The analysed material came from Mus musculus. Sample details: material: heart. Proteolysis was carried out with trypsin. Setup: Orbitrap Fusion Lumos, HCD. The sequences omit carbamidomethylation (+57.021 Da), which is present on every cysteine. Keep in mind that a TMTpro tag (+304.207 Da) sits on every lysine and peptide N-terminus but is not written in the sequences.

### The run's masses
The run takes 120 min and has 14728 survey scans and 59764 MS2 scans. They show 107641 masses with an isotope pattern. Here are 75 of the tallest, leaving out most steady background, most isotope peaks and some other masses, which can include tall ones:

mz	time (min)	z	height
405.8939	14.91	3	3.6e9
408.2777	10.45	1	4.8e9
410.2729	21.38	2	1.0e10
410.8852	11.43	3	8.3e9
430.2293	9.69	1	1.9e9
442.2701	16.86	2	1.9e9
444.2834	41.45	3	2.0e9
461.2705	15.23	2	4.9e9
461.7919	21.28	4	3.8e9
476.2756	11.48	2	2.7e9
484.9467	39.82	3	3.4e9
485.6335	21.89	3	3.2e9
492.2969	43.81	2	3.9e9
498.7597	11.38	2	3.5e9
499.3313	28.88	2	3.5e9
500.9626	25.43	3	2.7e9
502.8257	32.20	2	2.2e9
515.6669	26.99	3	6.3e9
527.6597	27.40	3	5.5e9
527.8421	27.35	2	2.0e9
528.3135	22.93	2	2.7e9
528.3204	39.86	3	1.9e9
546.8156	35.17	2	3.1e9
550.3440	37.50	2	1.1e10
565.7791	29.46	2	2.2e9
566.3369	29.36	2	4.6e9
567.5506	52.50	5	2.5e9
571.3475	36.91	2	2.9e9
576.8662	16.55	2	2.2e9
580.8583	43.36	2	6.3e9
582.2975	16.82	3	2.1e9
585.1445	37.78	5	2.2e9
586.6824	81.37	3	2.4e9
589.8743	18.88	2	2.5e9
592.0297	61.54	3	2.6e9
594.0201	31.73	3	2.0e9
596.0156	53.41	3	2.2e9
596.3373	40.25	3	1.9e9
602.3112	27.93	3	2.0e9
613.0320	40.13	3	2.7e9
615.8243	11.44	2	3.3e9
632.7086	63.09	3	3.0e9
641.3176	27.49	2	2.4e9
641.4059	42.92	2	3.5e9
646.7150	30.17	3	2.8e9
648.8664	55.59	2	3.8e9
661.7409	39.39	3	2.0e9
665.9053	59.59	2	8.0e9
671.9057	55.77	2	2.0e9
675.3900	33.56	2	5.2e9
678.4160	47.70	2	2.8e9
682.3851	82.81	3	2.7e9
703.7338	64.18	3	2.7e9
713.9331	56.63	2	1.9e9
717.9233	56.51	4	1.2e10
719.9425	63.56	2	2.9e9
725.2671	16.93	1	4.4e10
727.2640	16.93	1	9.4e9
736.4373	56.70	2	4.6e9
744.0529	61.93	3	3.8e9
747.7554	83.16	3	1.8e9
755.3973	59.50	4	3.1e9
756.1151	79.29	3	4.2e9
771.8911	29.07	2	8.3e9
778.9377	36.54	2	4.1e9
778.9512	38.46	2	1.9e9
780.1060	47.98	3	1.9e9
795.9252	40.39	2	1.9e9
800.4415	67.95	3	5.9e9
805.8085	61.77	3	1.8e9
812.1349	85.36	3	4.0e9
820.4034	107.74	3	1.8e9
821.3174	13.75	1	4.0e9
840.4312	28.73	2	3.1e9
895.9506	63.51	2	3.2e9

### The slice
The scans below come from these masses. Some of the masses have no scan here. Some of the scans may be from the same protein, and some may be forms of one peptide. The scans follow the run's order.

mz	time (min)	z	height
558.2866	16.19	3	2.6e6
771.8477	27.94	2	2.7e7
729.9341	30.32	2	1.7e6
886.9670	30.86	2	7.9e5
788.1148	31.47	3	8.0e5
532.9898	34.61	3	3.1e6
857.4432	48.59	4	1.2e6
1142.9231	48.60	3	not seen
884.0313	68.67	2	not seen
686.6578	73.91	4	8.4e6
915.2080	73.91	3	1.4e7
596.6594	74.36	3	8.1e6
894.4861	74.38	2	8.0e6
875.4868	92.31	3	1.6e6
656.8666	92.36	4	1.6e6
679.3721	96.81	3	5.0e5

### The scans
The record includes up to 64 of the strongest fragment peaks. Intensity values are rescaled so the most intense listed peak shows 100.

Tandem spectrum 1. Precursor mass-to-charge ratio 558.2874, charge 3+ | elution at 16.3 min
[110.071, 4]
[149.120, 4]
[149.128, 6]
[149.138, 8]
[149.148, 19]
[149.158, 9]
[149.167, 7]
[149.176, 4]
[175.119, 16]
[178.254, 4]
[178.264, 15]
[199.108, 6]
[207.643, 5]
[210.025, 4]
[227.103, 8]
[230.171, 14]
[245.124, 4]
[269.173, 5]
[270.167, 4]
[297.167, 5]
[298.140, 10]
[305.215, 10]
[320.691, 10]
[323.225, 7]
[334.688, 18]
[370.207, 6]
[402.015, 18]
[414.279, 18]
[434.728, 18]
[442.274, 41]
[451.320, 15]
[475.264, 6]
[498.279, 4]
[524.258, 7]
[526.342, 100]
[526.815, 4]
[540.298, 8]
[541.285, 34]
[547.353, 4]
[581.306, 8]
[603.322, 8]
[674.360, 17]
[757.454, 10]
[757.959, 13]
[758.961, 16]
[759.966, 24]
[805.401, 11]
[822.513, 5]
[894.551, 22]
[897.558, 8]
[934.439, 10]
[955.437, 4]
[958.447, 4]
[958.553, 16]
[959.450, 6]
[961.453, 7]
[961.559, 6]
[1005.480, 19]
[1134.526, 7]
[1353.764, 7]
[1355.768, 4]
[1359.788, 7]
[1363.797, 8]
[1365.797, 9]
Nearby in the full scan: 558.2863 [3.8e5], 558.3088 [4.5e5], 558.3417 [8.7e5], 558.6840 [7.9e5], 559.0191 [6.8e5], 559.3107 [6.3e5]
Fragment annotation: y(1) +R 175.119, y(4) +NSV 475.264, y(5) +Q 603.322, y(6) +A 674.360, y(7) +M 805.401, y(8) +E 934.439, y(9) +A 1005.480, y(10) +E 1134.526, b(1) +H 442.274, b(2)^2 +P 270.167, b(3)^2 +E 334.688, b(4)^2 +A 370.207, b(5)^2 +E 434.728, a(1) 414.279, internal-PEA 298.140, immonium H 110.071, tag ion 305.215
Match: HPEAEMAQNSVR
Confidence: 99%

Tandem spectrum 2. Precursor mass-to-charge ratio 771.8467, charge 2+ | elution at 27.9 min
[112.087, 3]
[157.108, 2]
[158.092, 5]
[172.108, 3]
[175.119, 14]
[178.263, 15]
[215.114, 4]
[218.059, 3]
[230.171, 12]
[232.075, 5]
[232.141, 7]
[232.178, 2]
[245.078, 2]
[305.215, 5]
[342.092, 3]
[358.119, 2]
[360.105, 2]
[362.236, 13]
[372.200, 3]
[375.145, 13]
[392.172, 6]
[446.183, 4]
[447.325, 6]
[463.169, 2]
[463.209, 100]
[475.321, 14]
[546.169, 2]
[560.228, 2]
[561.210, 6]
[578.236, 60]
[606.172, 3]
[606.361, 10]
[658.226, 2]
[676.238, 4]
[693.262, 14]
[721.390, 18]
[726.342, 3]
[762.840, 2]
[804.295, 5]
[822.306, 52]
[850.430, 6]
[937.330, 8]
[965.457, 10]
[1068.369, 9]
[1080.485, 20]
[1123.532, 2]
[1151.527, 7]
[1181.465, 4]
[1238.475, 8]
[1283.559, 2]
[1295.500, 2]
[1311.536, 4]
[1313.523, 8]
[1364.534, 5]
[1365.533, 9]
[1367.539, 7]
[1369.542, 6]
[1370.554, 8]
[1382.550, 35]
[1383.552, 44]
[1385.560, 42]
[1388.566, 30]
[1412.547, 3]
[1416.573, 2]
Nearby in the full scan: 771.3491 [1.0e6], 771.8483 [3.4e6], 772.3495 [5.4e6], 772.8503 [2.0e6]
Fragment annotation: y(1) +R 175.119, y(2) +G 232.141, y(3) +C 392.172, y(4) +A 463.209, y(5) +D 578.236, y(6) +D 693.262, y(7) +E 822.306, y(8) +D 937.330, y(9) +M 1068.369, y(10) +I 1181.465, b(1) +G 362.236, b(2) +I 475.321, b(3) +M 606.361, b(4) +D 721.390, b(5) +E 850.430, b(6) +D 965.457, b(7) +D 1080.485, b(8) +A 1151.527, y(1)-18 157.108, y(1)-17 158.092, y(2)-17 215.114, y(3)-17 375.145, y(4)-17 446.183, y(5)-18 560.228, y(5)-17 561.210, y(6)-17 676.238, y(7)-18 804.295, a(2) 447.325, a(8) 1123.532, prec-18^2 762.840, internal-CG 218.059, internal-AC 232.075, internal-DE 245.078, internal-DED-18 342.092, internal-DED 360.105, immonium R-17 112.087, tag ion 305.215
Match: GIMDEDDACGR
Confidence: 99%

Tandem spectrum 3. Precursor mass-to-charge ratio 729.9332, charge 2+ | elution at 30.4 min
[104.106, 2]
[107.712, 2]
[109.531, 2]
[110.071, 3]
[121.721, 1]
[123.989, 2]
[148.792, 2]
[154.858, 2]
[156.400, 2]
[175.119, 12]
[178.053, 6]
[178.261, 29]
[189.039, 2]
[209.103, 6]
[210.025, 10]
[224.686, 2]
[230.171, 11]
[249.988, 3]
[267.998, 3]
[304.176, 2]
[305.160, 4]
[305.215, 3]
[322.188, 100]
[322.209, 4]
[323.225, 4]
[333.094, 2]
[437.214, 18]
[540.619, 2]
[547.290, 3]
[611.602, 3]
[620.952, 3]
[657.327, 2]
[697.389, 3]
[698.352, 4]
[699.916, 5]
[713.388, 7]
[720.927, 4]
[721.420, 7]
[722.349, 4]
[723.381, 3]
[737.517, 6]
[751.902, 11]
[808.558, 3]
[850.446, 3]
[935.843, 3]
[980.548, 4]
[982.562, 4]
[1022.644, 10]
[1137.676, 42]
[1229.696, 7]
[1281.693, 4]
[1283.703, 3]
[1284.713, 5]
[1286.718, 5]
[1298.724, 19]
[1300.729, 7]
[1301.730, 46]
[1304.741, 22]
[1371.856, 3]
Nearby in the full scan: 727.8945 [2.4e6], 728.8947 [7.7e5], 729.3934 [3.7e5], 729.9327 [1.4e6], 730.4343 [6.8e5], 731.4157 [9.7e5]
Fragment annotation: y(1) +R 175.119, y(2) +F 322.188, y(3) +D 437.214, y(6) +AVD 722.349, b(1) +K 737.517, b(2) +A 808.558, b(4) +VD 1022.644, b(5) +D 1137.676, y(2)-18 304.176, y(2)-17 305.160, prec-18^2 720.927, prec-17^2 721.420, tag ion 305.215
Match: KAVDDFR
Confidence: 95%

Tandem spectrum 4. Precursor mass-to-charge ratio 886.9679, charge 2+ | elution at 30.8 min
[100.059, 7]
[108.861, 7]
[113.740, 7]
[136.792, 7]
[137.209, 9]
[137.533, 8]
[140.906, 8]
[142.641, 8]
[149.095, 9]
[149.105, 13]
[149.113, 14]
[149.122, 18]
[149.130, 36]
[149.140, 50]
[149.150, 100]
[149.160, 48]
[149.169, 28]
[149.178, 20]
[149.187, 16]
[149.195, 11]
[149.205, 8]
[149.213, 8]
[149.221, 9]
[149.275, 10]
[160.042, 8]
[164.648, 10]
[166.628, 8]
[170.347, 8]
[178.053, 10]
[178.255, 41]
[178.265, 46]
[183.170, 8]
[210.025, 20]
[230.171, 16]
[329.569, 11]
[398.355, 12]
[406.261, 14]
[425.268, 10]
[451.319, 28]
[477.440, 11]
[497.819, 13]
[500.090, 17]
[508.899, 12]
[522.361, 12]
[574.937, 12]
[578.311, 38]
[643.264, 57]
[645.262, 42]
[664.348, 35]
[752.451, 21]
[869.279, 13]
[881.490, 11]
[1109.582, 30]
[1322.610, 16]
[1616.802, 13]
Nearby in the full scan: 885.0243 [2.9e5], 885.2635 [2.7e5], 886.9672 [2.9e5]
Fragment annotation: y(1) +K 451.319, y(2) +A 522.361, y(4) +TE 752.451, y(5) +E 881.490, y(7) +PM 1109.582, b(1) +T 406.261, b(3) +EE 664.348, b(9) 1322.610
Match: TEEPMETEAK
Confidence: 99%

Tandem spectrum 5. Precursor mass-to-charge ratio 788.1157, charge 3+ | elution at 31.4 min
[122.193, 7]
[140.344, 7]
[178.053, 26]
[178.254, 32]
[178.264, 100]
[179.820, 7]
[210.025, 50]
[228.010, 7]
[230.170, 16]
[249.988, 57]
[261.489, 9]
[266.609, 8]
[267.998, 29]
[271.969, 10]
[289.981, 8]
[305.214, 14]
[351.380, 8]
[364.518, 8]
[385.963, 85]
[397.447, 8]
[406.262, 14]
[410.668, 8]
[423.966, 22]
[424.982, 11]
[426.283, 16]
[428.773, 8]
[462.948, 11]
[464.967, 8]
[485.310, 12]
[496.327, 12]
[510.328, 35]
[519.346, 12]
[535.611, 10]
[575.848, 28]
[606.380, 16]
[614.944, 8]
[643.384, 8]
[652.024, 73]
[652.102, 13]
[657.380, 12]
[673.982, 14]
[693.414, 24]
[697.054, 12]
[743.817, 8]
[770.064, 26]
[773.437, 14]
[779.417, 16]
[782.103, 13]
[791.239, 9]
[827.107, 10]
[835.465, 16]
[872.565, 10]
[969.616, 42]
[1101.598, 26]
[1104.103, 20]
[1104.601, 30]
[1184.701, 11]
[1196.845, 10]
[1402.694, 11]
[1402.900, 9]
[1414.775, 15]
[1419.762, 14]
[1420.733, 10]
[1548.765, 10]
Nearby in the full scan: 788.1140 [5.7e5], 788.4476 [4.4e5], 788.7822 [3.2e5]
Fragment annotation: y(5) 872.565, y(6) +P 969.616, y(6)^2 485.310, y(8) +TN 1184.701, y(9)^2 +E 657.380, y(13)^2 835.465, b(1) +T 406.262, b(2) +L 519.346, b(3) +S 606.380, b(4) +S 693.414, prec-18^3 782.103, tag ion 305.214
Match: TLSSPTGTETNPPKAPR
Confidence: 99%

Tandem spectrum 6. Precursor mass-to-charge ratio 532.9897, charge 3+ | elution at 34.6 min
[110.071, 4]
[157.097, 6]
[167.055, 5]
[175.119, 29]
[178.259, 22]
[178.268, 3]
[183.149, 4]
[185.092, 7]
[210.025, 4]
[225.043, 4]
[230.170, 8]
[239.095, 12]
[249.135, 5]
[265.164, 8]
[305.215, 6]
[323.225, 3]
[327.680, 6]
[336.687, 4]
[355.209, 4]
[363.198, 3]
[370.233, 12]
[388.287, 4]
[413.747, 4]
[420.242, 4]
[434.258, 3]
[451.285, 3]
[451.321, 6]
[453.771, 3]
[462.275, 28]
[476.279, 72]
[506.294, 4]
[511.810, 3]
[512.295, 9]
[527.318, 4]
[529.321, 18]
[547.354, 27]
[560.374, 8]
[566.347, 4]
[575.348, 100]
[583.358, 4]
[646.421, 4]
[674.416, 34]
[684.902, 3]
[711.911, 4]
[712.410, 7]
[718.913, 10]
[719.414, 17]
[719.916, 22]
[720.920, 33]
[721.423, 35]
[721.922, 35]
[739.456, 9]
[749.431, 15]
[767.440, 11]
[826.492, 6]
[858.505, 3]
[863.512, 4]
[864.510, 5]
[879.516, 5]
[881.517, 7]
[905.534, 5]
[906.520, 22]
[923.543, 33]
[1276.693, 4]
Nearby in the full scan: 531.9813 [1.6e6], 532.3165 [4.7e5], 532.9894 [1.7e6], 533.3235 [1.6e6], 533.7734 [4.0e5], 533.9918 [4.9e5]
Fragment annotation: y(1) +R 175.119, y(4) +PTR 529.321, y(4)^2 265.164, y(6) +PL 739.456, y(6)^2 370.233, y(7) +S 826.492, y(7)^2 413.747, y(8) +P 923.543, y(8)^2 462.275, y(9)^2 +V 511.810, b(2) +GN 476.279, b(3) +V 575.348, b(4) +V 674.416, b(6) +PS 858.505, y(4)-17 512.295, y(8)-18 905.534, y(8)-17 906.520, a(3) 547.354, a(4) 646.421, prec-17^3 527.318, internal-PS-28 157.097, internal-PS 185.092, internal-PTR 355.209, tag ion 305.215
Match: GNVVPSPLPTRR
Confidence: 99%

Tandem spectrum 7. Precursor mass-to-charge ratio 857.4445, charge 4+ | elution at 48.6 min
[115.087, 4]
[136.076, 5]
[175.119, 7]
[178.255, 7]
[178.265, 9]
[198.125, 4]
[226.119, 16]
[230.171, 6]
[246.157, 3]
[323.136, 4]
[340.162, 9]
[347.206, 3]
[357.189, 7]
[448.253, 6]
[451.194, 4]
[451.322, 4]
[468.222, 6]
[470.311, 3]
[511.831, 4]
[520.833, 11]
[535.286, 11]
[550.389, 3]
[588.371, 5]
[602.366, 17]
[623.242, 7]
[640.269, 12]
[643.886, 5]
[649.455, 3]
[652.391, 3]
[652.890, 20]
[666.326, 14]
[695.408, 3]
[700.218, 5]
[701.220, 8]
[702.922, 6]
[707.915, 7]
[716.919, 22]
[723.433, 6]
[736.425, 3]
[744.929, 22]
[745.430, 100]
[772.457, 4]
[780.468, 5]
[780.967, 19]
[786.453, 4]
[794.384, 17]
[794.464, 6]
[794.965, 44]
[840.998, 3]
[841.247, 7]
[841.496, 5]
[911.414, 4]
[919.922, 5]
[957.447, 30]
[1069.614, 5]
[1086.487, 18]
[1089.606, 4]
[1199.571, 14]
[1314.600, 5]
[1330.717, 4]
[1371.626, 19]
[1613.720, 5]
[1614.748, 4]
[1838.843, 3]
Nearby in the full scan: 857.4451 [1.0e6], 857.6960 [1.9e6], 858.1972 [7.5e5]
Fragment annotation: y(1) +R 175.119, y(2) +A 246.157, y(3) +T 347.206, y(4) +T 448.253, y(5) +S 535.286, y(6) +M 666.326, y(7) +Q 794.384, y(8) +Y 957.447, y(9) +E 1086.487, y(10) +L 1199.571, y(11) +D 1314.600, y(12) +G 1371.626, y(14) +NQ 1613.720, y(16) +PQ 1838.843, y(16)^2 919.922, b(3)^2 +KTT 470.311, b(4)^2 +T 520.833, b(5)^2 +Y 602.366, b(6)^2 +T 652.890, b(7)^2 +Q 716.919, b(8)^2 +G 745.430, b(9)^2 +V 794.965, y(16)-17^2 911.414, b(4)-18^2 511.831, b(6)-18^2 643.886, b(7)-18^2 707.915, b(8)-18^2 736.425, b(9)-17^2 786.453, internal-PQ-28 198.125, internal-PQ 226.119, internal-PQN 340.162, internal-PQNQ 468.222, internal-PQNQGD 640.269, immonium Y 136.076
Match: KTTTYTQGVPQNQGDLEYQMSTTAR
Confidence: 99%

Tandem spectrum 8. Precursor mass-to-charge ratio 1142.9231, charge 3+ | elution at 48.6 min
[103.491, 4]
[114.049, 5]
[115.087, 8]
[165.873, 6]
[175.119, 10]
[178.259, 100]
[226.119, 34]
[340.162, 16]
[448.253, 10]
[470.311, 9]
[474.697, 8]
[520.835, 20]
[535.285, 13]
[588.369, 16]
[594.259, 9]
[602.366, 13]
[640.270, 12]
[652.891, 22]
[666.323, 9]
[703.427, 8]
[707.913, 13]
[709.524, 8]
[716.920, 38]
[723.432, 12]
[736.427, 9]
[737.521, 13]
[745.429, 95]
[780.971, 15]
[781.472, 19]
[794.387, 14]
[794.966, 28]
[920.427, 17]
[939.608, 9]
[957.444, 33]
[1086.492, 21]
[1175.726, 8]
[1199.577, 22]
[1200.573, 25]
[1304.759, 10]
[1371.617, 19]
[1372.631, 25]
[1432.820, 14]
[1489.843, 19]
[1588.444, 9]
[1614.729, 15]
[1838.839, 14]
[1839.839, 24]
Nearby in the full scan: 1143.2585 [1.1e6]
The same neutral mass as scan 7, at another charge and at about the same time. The peaks in common include scan 7's y(5), y(6), y(7), y(8), y(9), y(10), y(12) and y(16).
Fragment annotation: y(1) +R 175.119, y(4) +TTA 448.253, y(5) +S 535.285, y(6) +M 666.323, y(7) +Q 794.387, y(8) +Y 957.444, y(9) +E 1086.492, y(10) +L 1199.577, y(12) +GD 1371.617, y(16) 1838.839, b(1) +K 737.521, b(3) +TT 939.608, b(3)^2 470.311, b(4)^2 +T 520.835, b(5)^2 +Y 602.366, b(6)^2 +T 652.891, b(7) +Q 1432.820, b(7)^2 716.920, b(8) +G 1489.843, b(8)^2 745.429, b(9)^2 +V 794.966, b(7)-18^2 707.913, b(8)-18^2 736.427, a(1) 709.524, internal-PQ 226.119, internal-PQN 340.162, internal-PQNQGD 640.270, y(10) iso1 1200.573, y(12) iso1 1372.631, y(16) iso1 1839.839
Match: KTTTYTQGVPQNQGDLEYQMSTTAR
Confidence: 99%

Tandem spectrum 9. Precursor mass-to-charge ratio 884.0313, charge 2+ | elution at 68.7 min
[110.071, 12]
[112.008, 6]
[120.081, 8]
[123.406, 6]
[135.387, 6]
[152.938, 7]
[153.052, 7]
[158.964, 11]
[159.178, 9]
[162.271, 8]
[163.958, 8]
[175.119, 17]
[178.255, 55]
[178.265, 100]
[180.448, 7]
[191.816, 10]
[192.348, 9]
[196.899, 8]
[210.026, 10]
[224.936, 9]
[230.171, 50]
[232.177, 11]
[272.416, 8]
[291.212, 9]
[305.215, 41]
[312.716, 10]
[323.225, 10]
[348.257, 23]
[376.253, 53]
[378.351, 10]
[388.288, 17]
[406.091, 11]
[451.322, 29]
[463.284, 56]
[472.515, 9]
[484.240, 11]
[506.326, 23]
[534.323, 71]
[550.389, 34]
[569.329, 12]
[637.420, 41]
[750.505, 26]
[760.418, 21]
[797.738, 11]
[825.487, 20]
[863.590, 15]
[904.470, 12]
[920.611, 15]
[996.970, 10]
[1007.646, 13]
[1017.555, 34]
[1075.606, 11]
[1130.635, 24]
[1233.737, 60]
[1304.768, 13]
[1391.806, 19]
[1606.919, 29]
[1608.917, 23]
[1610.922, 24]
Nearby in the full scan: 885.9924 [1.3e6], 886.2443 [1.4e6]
Fragment annotation: y(2) +KV 550.389, y(3) +S 637.420, y(4) +L 750.505, y(5) +L 863.590, y(6) +G 920.611, y(7) +S 1007.646, y(9) +PE 1233.737, y(10) +A 1304.768, y(11) +S 1391.806, b(1) +A 376.253, b(2) +S 463.284, b(3) +A 534.323, b(5) +PE 760.418, b(7) +SG 904.470, b(8) +L 1017.555, b(9) +L 1130.635, b(11)^2 +SK 825.487, a(1) 348.257, a(3) 506.326, internal-PESGL 484.240, tag ion 305.215
Match: ASAPESGLLSKV
Confidence: 99%

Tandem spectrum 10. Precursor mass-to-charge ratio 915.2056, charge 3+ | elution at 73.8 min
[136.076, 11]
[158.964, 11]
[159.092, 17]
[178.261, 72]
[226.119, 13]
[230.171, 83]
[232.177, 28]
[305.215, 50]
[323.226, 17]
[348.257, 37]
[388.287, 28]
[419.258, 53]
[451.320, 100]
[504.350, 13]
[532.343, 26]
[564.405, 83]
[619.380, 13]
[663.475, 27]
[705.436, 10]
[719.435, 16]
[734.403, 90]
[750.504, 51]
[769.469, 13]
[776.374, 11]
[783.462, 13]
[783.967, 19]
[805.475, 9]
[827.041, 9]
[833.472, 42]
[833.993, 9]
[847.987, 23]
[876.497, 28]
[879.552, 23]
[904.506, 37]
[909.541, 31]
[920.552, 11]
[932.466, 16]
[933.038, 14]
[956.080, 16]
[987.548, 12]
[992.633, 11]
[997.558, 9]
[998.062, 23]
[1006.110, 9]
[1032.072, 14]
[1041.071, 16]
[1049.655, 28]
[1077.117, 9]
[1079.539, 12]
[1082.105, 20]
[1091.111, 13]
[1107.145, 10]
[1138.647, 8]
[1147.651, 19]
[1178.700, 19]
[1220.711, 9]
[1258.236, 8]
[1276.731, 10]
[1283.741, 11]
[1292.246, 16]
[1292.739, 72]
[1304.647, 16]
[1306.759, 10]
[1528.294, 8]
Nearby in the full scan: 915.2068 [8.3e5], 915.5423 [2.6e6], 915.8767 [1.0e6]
Fragment annotation: y(1) +K 451.320, y(2) +L 564.405, y(3) +V 663.475, y(4) +S 750.504, y(5) +E 879.552, y(6) +L 992.633, y(7) +G 1049.655, y(8) +E 1178.700, y(9) +Q 1306.759, y(11)^2 +TK 920.552, y(12)^2 +A 956.080, b(1) +N 419.258, b(2) +L 532.343, b(3) +S 619.380, b(4) +D 734.403, b(5) +V 833.472, b(6) +A 904.506, b(8)^2 +TK 719.435, b(9)^2 +Q 783.462, b(10)^2 +E 847.987, b(11)^2 +G 876.497, b(12)^2 +L 933.038, b(13)^2 +E 997.558, b(14)^2 +S 1041.071, b(7)-18 987.548, b(14)-18^2 1032.072, b(15)-17^2 1082.105, b(16)-17^2 1138.647, a(2) 504.350, a(5) 805.475, prec-17^3 909.541, tag ion 305.215, b(9)^2 iso1 783.967
Match: NLSDVATKQEGLESVLK
Confidence: 99%

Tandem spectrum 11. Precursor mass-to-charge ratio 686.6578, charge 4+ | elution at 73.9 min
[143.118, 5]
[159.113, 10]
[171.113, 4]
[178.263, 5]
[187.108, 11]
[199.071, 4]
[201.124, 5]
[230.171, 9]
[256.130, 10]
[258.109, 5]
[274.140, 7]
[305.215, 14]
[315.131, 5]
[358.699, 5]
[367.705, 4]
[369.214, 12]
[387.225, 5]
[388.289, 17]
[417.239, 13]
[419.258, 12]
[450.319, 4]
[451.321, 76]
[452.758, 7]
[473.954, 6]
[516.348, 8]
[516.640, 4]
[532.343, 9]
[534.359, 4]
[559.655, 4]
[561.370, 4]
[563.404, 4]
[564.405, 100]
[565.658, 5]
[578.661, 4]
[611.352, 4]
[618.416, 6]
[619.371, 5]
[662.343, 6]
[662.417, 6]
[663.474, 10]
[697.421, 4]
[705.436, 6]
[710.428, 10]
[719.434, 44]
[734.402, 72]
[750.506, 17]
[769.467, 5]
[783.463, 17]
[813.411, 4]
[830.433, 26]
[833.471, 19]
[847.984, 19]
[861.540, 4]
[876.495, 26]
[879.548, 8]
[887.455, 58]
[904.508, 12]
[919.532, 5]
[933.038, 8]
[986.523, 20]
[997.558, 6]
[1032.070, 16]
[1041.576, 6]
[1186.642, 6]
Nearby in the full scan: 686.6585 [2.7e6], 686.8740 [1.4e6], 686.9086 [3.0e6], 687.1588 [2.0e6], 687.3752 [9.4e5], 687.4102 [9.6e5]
Same neutral mass as scan 10, at another charge and at about the same time. Recurring here: scan 10's b(11)^2, b(12)^2, b(13)^2, y(1), y(2), y(3), y(4) and y(5).
Fragment annotation: y(1) +K 451.321, y(2) +L 564.405, y(3) +V 663.474, y(4) +S 750.506, y(5) +E 879.548, b(1) +N 419.258, b(2) +L 532.343, b(3) +S 619.371, b(4) +D 734.402, b(5) +V 833.471, b(6) +A 904.508, b(8)^2 +TK 719.434, b(9)^2 +Q 783.463, b(10)^2 +E 847.984, b(11)^2 +G 876.495, b(12)^2 +L 933.038, b(13)^2 +E 997.558, y(5)-18 861.540, b(8)-18^2 710.428, b(14)-18^2 1032.070, internal-VA-28 143.118, internal-SV-28 159.113, internal-VA 171.113, internal-SV 187.108, internal-LS 201.124, internal-QE 258.109, internal-QEG 315.131, internal-TK-18 516.348, internal-TK 534.359, internal-KQ 561.370, internal-TKQ 662.417, tag ion 305.215
Match: NLSDVATKQEGLESVLK
Confidence: 99%

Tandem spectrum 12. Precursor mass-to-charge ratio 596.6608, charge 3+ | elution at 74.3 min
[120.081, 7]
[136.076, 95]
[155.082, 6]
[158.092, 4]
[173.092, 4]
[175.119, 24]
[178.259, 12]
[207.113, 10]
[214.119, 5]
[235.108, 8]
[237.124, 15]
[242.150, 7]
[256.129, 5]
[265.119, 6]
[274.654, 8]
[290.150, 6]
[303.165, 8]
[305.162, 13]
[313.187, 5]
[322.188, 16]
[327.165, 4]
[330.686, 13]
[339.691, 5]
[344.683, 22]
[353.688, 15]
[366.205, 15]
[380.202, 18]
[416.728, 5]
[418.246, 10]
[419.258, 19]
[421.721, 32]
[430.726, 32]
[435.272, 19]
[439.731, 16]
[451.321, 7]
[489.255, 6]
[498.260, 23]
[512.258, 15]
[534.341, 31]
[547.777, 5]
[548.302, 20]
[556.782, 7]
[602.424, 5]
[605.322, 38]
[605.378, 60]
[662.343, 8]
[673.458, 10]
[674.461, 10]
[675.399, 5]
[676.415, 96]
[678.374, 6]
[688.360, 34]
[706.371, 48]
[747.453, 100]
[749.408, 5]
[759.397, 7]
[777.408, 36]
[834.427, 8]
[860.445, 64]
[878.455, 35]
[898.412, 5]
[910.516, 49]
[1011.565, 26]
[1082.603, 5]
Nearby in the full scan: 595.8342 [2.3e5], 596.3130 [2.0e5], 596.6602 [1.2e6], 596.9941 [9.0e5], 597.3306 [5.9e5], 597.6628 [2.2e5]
Fragment annotation: y(1) +R 175.119, y(2) +F 322.188, y(3) +L 435.272, y(4) +V 534.341, y(5) +A 605.378, y(6) +A 676.415, y(7) +A 747.453, y(8) +Y 910.516, y(9) +T 1011.565, y(10) +A 1082.603, b(1) +N 419.258, b(2) +E 548.302, b(3) +G 605.322, b(4) +T 706.371, b(5) +A 777.408, b(6) +T 878.455, y(1)-17 158.092, y(2)-17 305.162, y(3)-17 418.246, b(4)-18 688.360, b(5)-18 759.397, b(6)-18 860.445, a(4) 678.374, a(5) 749.408, internal-TA-18 155.082, internal-TA 173.092, internal-YA-28 207.113, internal-AAA 214.119, internal-YA 235.108, internal-TY-28 237.124, internal-AAV 242.150, internal-TY 265.119, internal-AAAV 313.187, immonium F 120.081, immonium Y 136.076
Match: NEGTATYAAAVLFR
Confidence: 99%

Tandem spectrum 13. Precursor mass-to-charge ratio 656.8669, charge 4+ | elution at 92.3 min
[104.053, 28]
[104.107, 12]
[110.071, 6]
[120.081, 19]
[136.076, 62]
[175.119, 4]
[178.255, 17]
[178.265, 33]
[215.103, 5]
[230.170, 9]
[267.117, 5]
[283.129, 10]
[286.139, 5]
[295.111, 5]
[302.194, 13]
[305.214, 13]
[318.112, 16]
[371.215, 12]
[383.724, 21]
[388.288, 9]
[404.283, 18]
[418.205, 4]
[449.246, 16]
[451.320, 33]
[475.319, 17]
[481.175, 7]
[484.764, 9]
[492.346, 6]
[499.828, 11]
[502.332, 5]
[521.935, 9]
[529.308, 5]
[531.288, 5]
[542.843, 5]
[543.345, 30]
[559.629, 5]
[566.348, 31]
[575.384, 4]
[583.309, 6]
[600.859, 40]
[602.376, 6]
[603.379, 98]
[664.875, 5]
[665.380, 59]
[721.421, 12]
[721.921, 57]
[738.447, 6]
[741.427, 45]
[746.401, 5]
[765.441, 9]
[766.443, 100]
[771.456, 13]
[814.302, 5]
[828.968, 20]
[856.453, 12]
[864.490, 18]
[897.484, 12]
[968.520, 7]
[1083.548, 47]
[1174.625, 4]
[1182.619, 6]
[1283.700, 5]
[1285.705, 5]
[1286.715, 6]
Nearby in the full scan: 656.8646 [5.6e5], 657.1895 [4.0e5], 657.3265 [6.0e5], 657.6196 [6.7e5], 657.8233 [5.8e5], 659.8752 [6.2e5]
Fragment annotation: y(1) +K 451.320, y(2) +D 566.348, y(3)^2 +K 499.828, y(4)^2 +S 543.345, y(5)^2 +D 600.859, y(6)^2 +E 665.380, y(7)^2 +L 721.921, y(8)^2 +V 771.456, y(9)^2 +D 828.968, y(10)^2 +A 864.490, b(1) +V 404.283, b(2) +A 475.319, b(3) +Q 603.379, b(4) +Y 766.443, b(5) +M 897.484, b(6) +A 968.520, b(7) +D 1083.548, b(8) +V 1182.619, a(3) 575.384, a(4) 738.447, internal-DV 215.103, internal-YM-28 267.117, internal-ADV 286.139, internal-YM 295.111, internal-MAD 318.112, internal-YMAD 481.175, immonium M 104.053, immonium Y 136.076, tag ion 305.214
Match: VAQYMADVLEDSKDK
Confidence: 99%

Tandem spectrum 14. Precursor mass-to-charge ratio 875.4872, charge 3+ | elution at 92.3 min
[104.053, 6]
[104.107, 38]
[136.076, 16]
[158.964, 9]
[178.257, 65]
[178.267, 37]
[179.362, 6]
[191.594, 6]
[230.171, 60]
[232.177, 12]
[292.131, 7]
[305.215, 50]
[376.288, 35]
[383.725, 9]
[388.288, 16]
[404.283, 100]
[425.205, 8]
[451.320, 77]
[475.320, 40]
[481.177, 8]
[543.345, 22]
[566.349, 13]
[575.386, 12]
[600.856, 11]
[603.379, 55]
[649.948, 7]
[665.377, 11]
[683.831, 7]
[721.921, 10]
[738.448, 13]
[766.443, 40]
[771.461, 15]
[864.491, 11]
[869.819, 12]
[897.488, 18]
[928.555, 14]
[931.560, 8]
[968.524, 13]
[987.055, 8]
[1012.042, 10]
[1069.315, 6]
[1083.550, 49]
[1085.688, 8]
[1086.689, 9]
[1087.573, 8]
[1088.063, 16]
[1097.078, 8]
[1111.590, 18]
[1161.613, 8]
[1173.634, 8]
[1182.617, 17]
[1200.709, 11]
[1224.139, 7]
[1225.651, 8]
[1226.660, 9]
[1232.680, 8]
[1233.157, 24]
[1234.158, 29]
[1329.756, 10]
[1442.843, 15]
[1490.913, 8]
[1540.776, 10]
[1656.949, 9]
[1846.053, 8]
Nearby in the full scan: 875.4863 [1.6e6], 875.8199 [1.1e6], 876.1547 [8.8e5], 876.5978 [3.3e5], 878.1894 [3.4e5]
The same neutral mass as scan 13, in a different charge state and at about the same time. The peaks in common include scan 13's y(1), y(2), y(4)^2, y(5)^2, y(6)^2, y(7)^2, y(8)^2 and y(10)^2.
Fragment annotation: y(1) +K 451.320, y(2) +D 566.349, y(4) +SK 1085.688, y(4)^2 543.345, y(5) +D 1200.709, y(5)^2 600.856, y(6) +E 1329.756, y(6)^2 665.377, y(7) +L 1442.843, y(7)^2 721.921, y(8)^2 +V 771.461, y(9) +D 1656.949, y(10)^2 +A 864.491, b(1) +V 404.283, b(2) +A 475.320, b(3) +Q 603.379, b(4) +Y 766.443, b(5) +M 897.488, b(6) +A 968.524, b(7) +D 1083.550, b(8) +V 1182.617, b(14)^2 1087.573, a(1) 376.288, a(3) 575.386, a(4) 738.448, prec-17^3 869.819, internal-QY 292.131, internal-YMAD 481.177, immonium M 104.053, immonium Y 136.076, tag ion 305.215, y(4) iso1 1086.689
Match: VAQYMADVLEDSKDK
Confidence: 99%

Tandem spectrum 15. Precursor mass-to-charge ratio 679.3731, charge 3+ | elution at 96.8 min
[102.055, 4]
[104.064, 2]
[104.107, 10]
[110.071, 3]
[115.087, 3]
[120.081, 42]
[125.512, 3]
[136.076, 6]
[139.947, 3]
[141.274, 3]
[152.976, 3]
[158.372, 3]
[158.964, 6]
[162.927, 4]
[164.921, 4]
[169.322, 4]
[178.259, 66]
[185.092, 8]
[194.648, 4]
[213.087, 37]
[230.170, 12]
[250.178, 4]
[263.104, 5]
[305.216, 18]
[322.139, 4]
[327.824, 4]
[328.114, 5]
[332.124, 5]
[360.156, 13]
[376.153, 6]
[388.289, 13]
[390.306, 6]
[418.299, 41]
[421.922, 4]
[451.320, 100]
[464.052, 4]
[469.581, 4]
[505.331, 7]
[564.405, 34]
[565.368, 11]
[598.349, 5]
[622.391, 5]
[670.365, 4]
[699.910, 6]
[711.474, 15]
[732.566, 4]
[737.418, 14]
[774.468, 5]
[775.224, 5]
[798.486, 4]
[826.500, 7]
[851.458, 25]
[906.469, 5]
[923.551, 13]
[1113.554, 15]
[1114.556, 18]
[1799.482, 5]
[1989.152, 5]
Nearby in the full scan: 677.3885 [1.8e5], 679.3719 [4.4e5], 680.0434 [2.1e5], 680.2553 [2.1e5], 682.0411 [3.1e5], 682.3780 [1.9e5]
Fragment annotation: y(1) +K 451.320, y(2) +I 564.405, y(3) +F 711.474, y(4) +D 826.500, y(5) +P 923.551, b(1) +I 418.299, b(2) +F 565.368, b(3) +G 622.391, b(4) +D 737.418, b(5) +N 851.458, b(7) +FD 1113.554, a(1) 390.306, internal-DP-28 185.092, internal-DP 213.087, internal-FD 263.104, internal-DPD 328.114, internal-FDP 360.156, immonium F 120.081, tag ion 305.216, b(7) iso1 1114.556
Match: IFGDNFDPDFIK
Confidence: 99%

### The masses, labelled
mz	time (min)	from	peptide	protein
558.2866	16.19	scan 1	HPEAEMAQNSVR	Jup
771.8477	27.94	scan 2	GIMDEDDACGR	Jup
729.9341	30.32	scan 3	KAVDDFR	Atp6v1c1
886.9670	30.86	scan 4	TEEPMETEAK	Chd4
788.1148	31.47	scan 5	TLSSPTGTETNPPKAPR	Cobll1
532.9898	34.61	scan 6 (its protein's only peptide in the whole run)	GNVVPSPLPTRR	Carhsp1 (rests on one peptide)
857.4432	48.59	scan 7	KTTTYTQGVPQNQGDLEYQMSTTAR	Jup
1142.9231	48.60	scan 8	KTTTYTQGVPQNQGDLEYQMSTTAR	Jup
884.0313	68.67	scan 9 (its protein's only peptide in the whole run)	ASAPESGLLSKV	Isoc1 (rests on one peptide)
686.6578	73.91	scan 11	NLSDVATKQEGLESVLK	Jup
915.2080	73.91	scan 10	NLSDVATKQEGLESVLK	Jup
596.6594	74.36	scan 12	NEGTATYAAAVLFR	Jup
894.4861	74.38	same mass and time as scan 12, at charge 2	NEGTATYAAAVLFR	Jup
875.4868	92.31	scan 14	VAQYMADVLEDSKDK	Atp6v1c1
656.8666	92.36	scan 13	VAQYMADVLEDSKDK	Atp6v1c1
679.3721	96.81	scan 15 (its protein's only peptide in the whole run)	IFGDNFDPDFIK	Sgk3 (rests on one peptide)

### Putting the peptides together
- Scans 1, 2, 7, 8, 10, 11 and 12: 5 peptides of Junction plakoglobin (Jup, Q02257). These scans cover residues 41-51, 57-81, 378-394, 466-477 and 638-651 of its 745 residues.
- Scans 3, 13 and 14: 2 peptides of V-type proton ATPase subunit C 1 (Atp6v1c1, Q9Z1G3). These scans cover residues 72-86 and 232-238 of its 382 residues.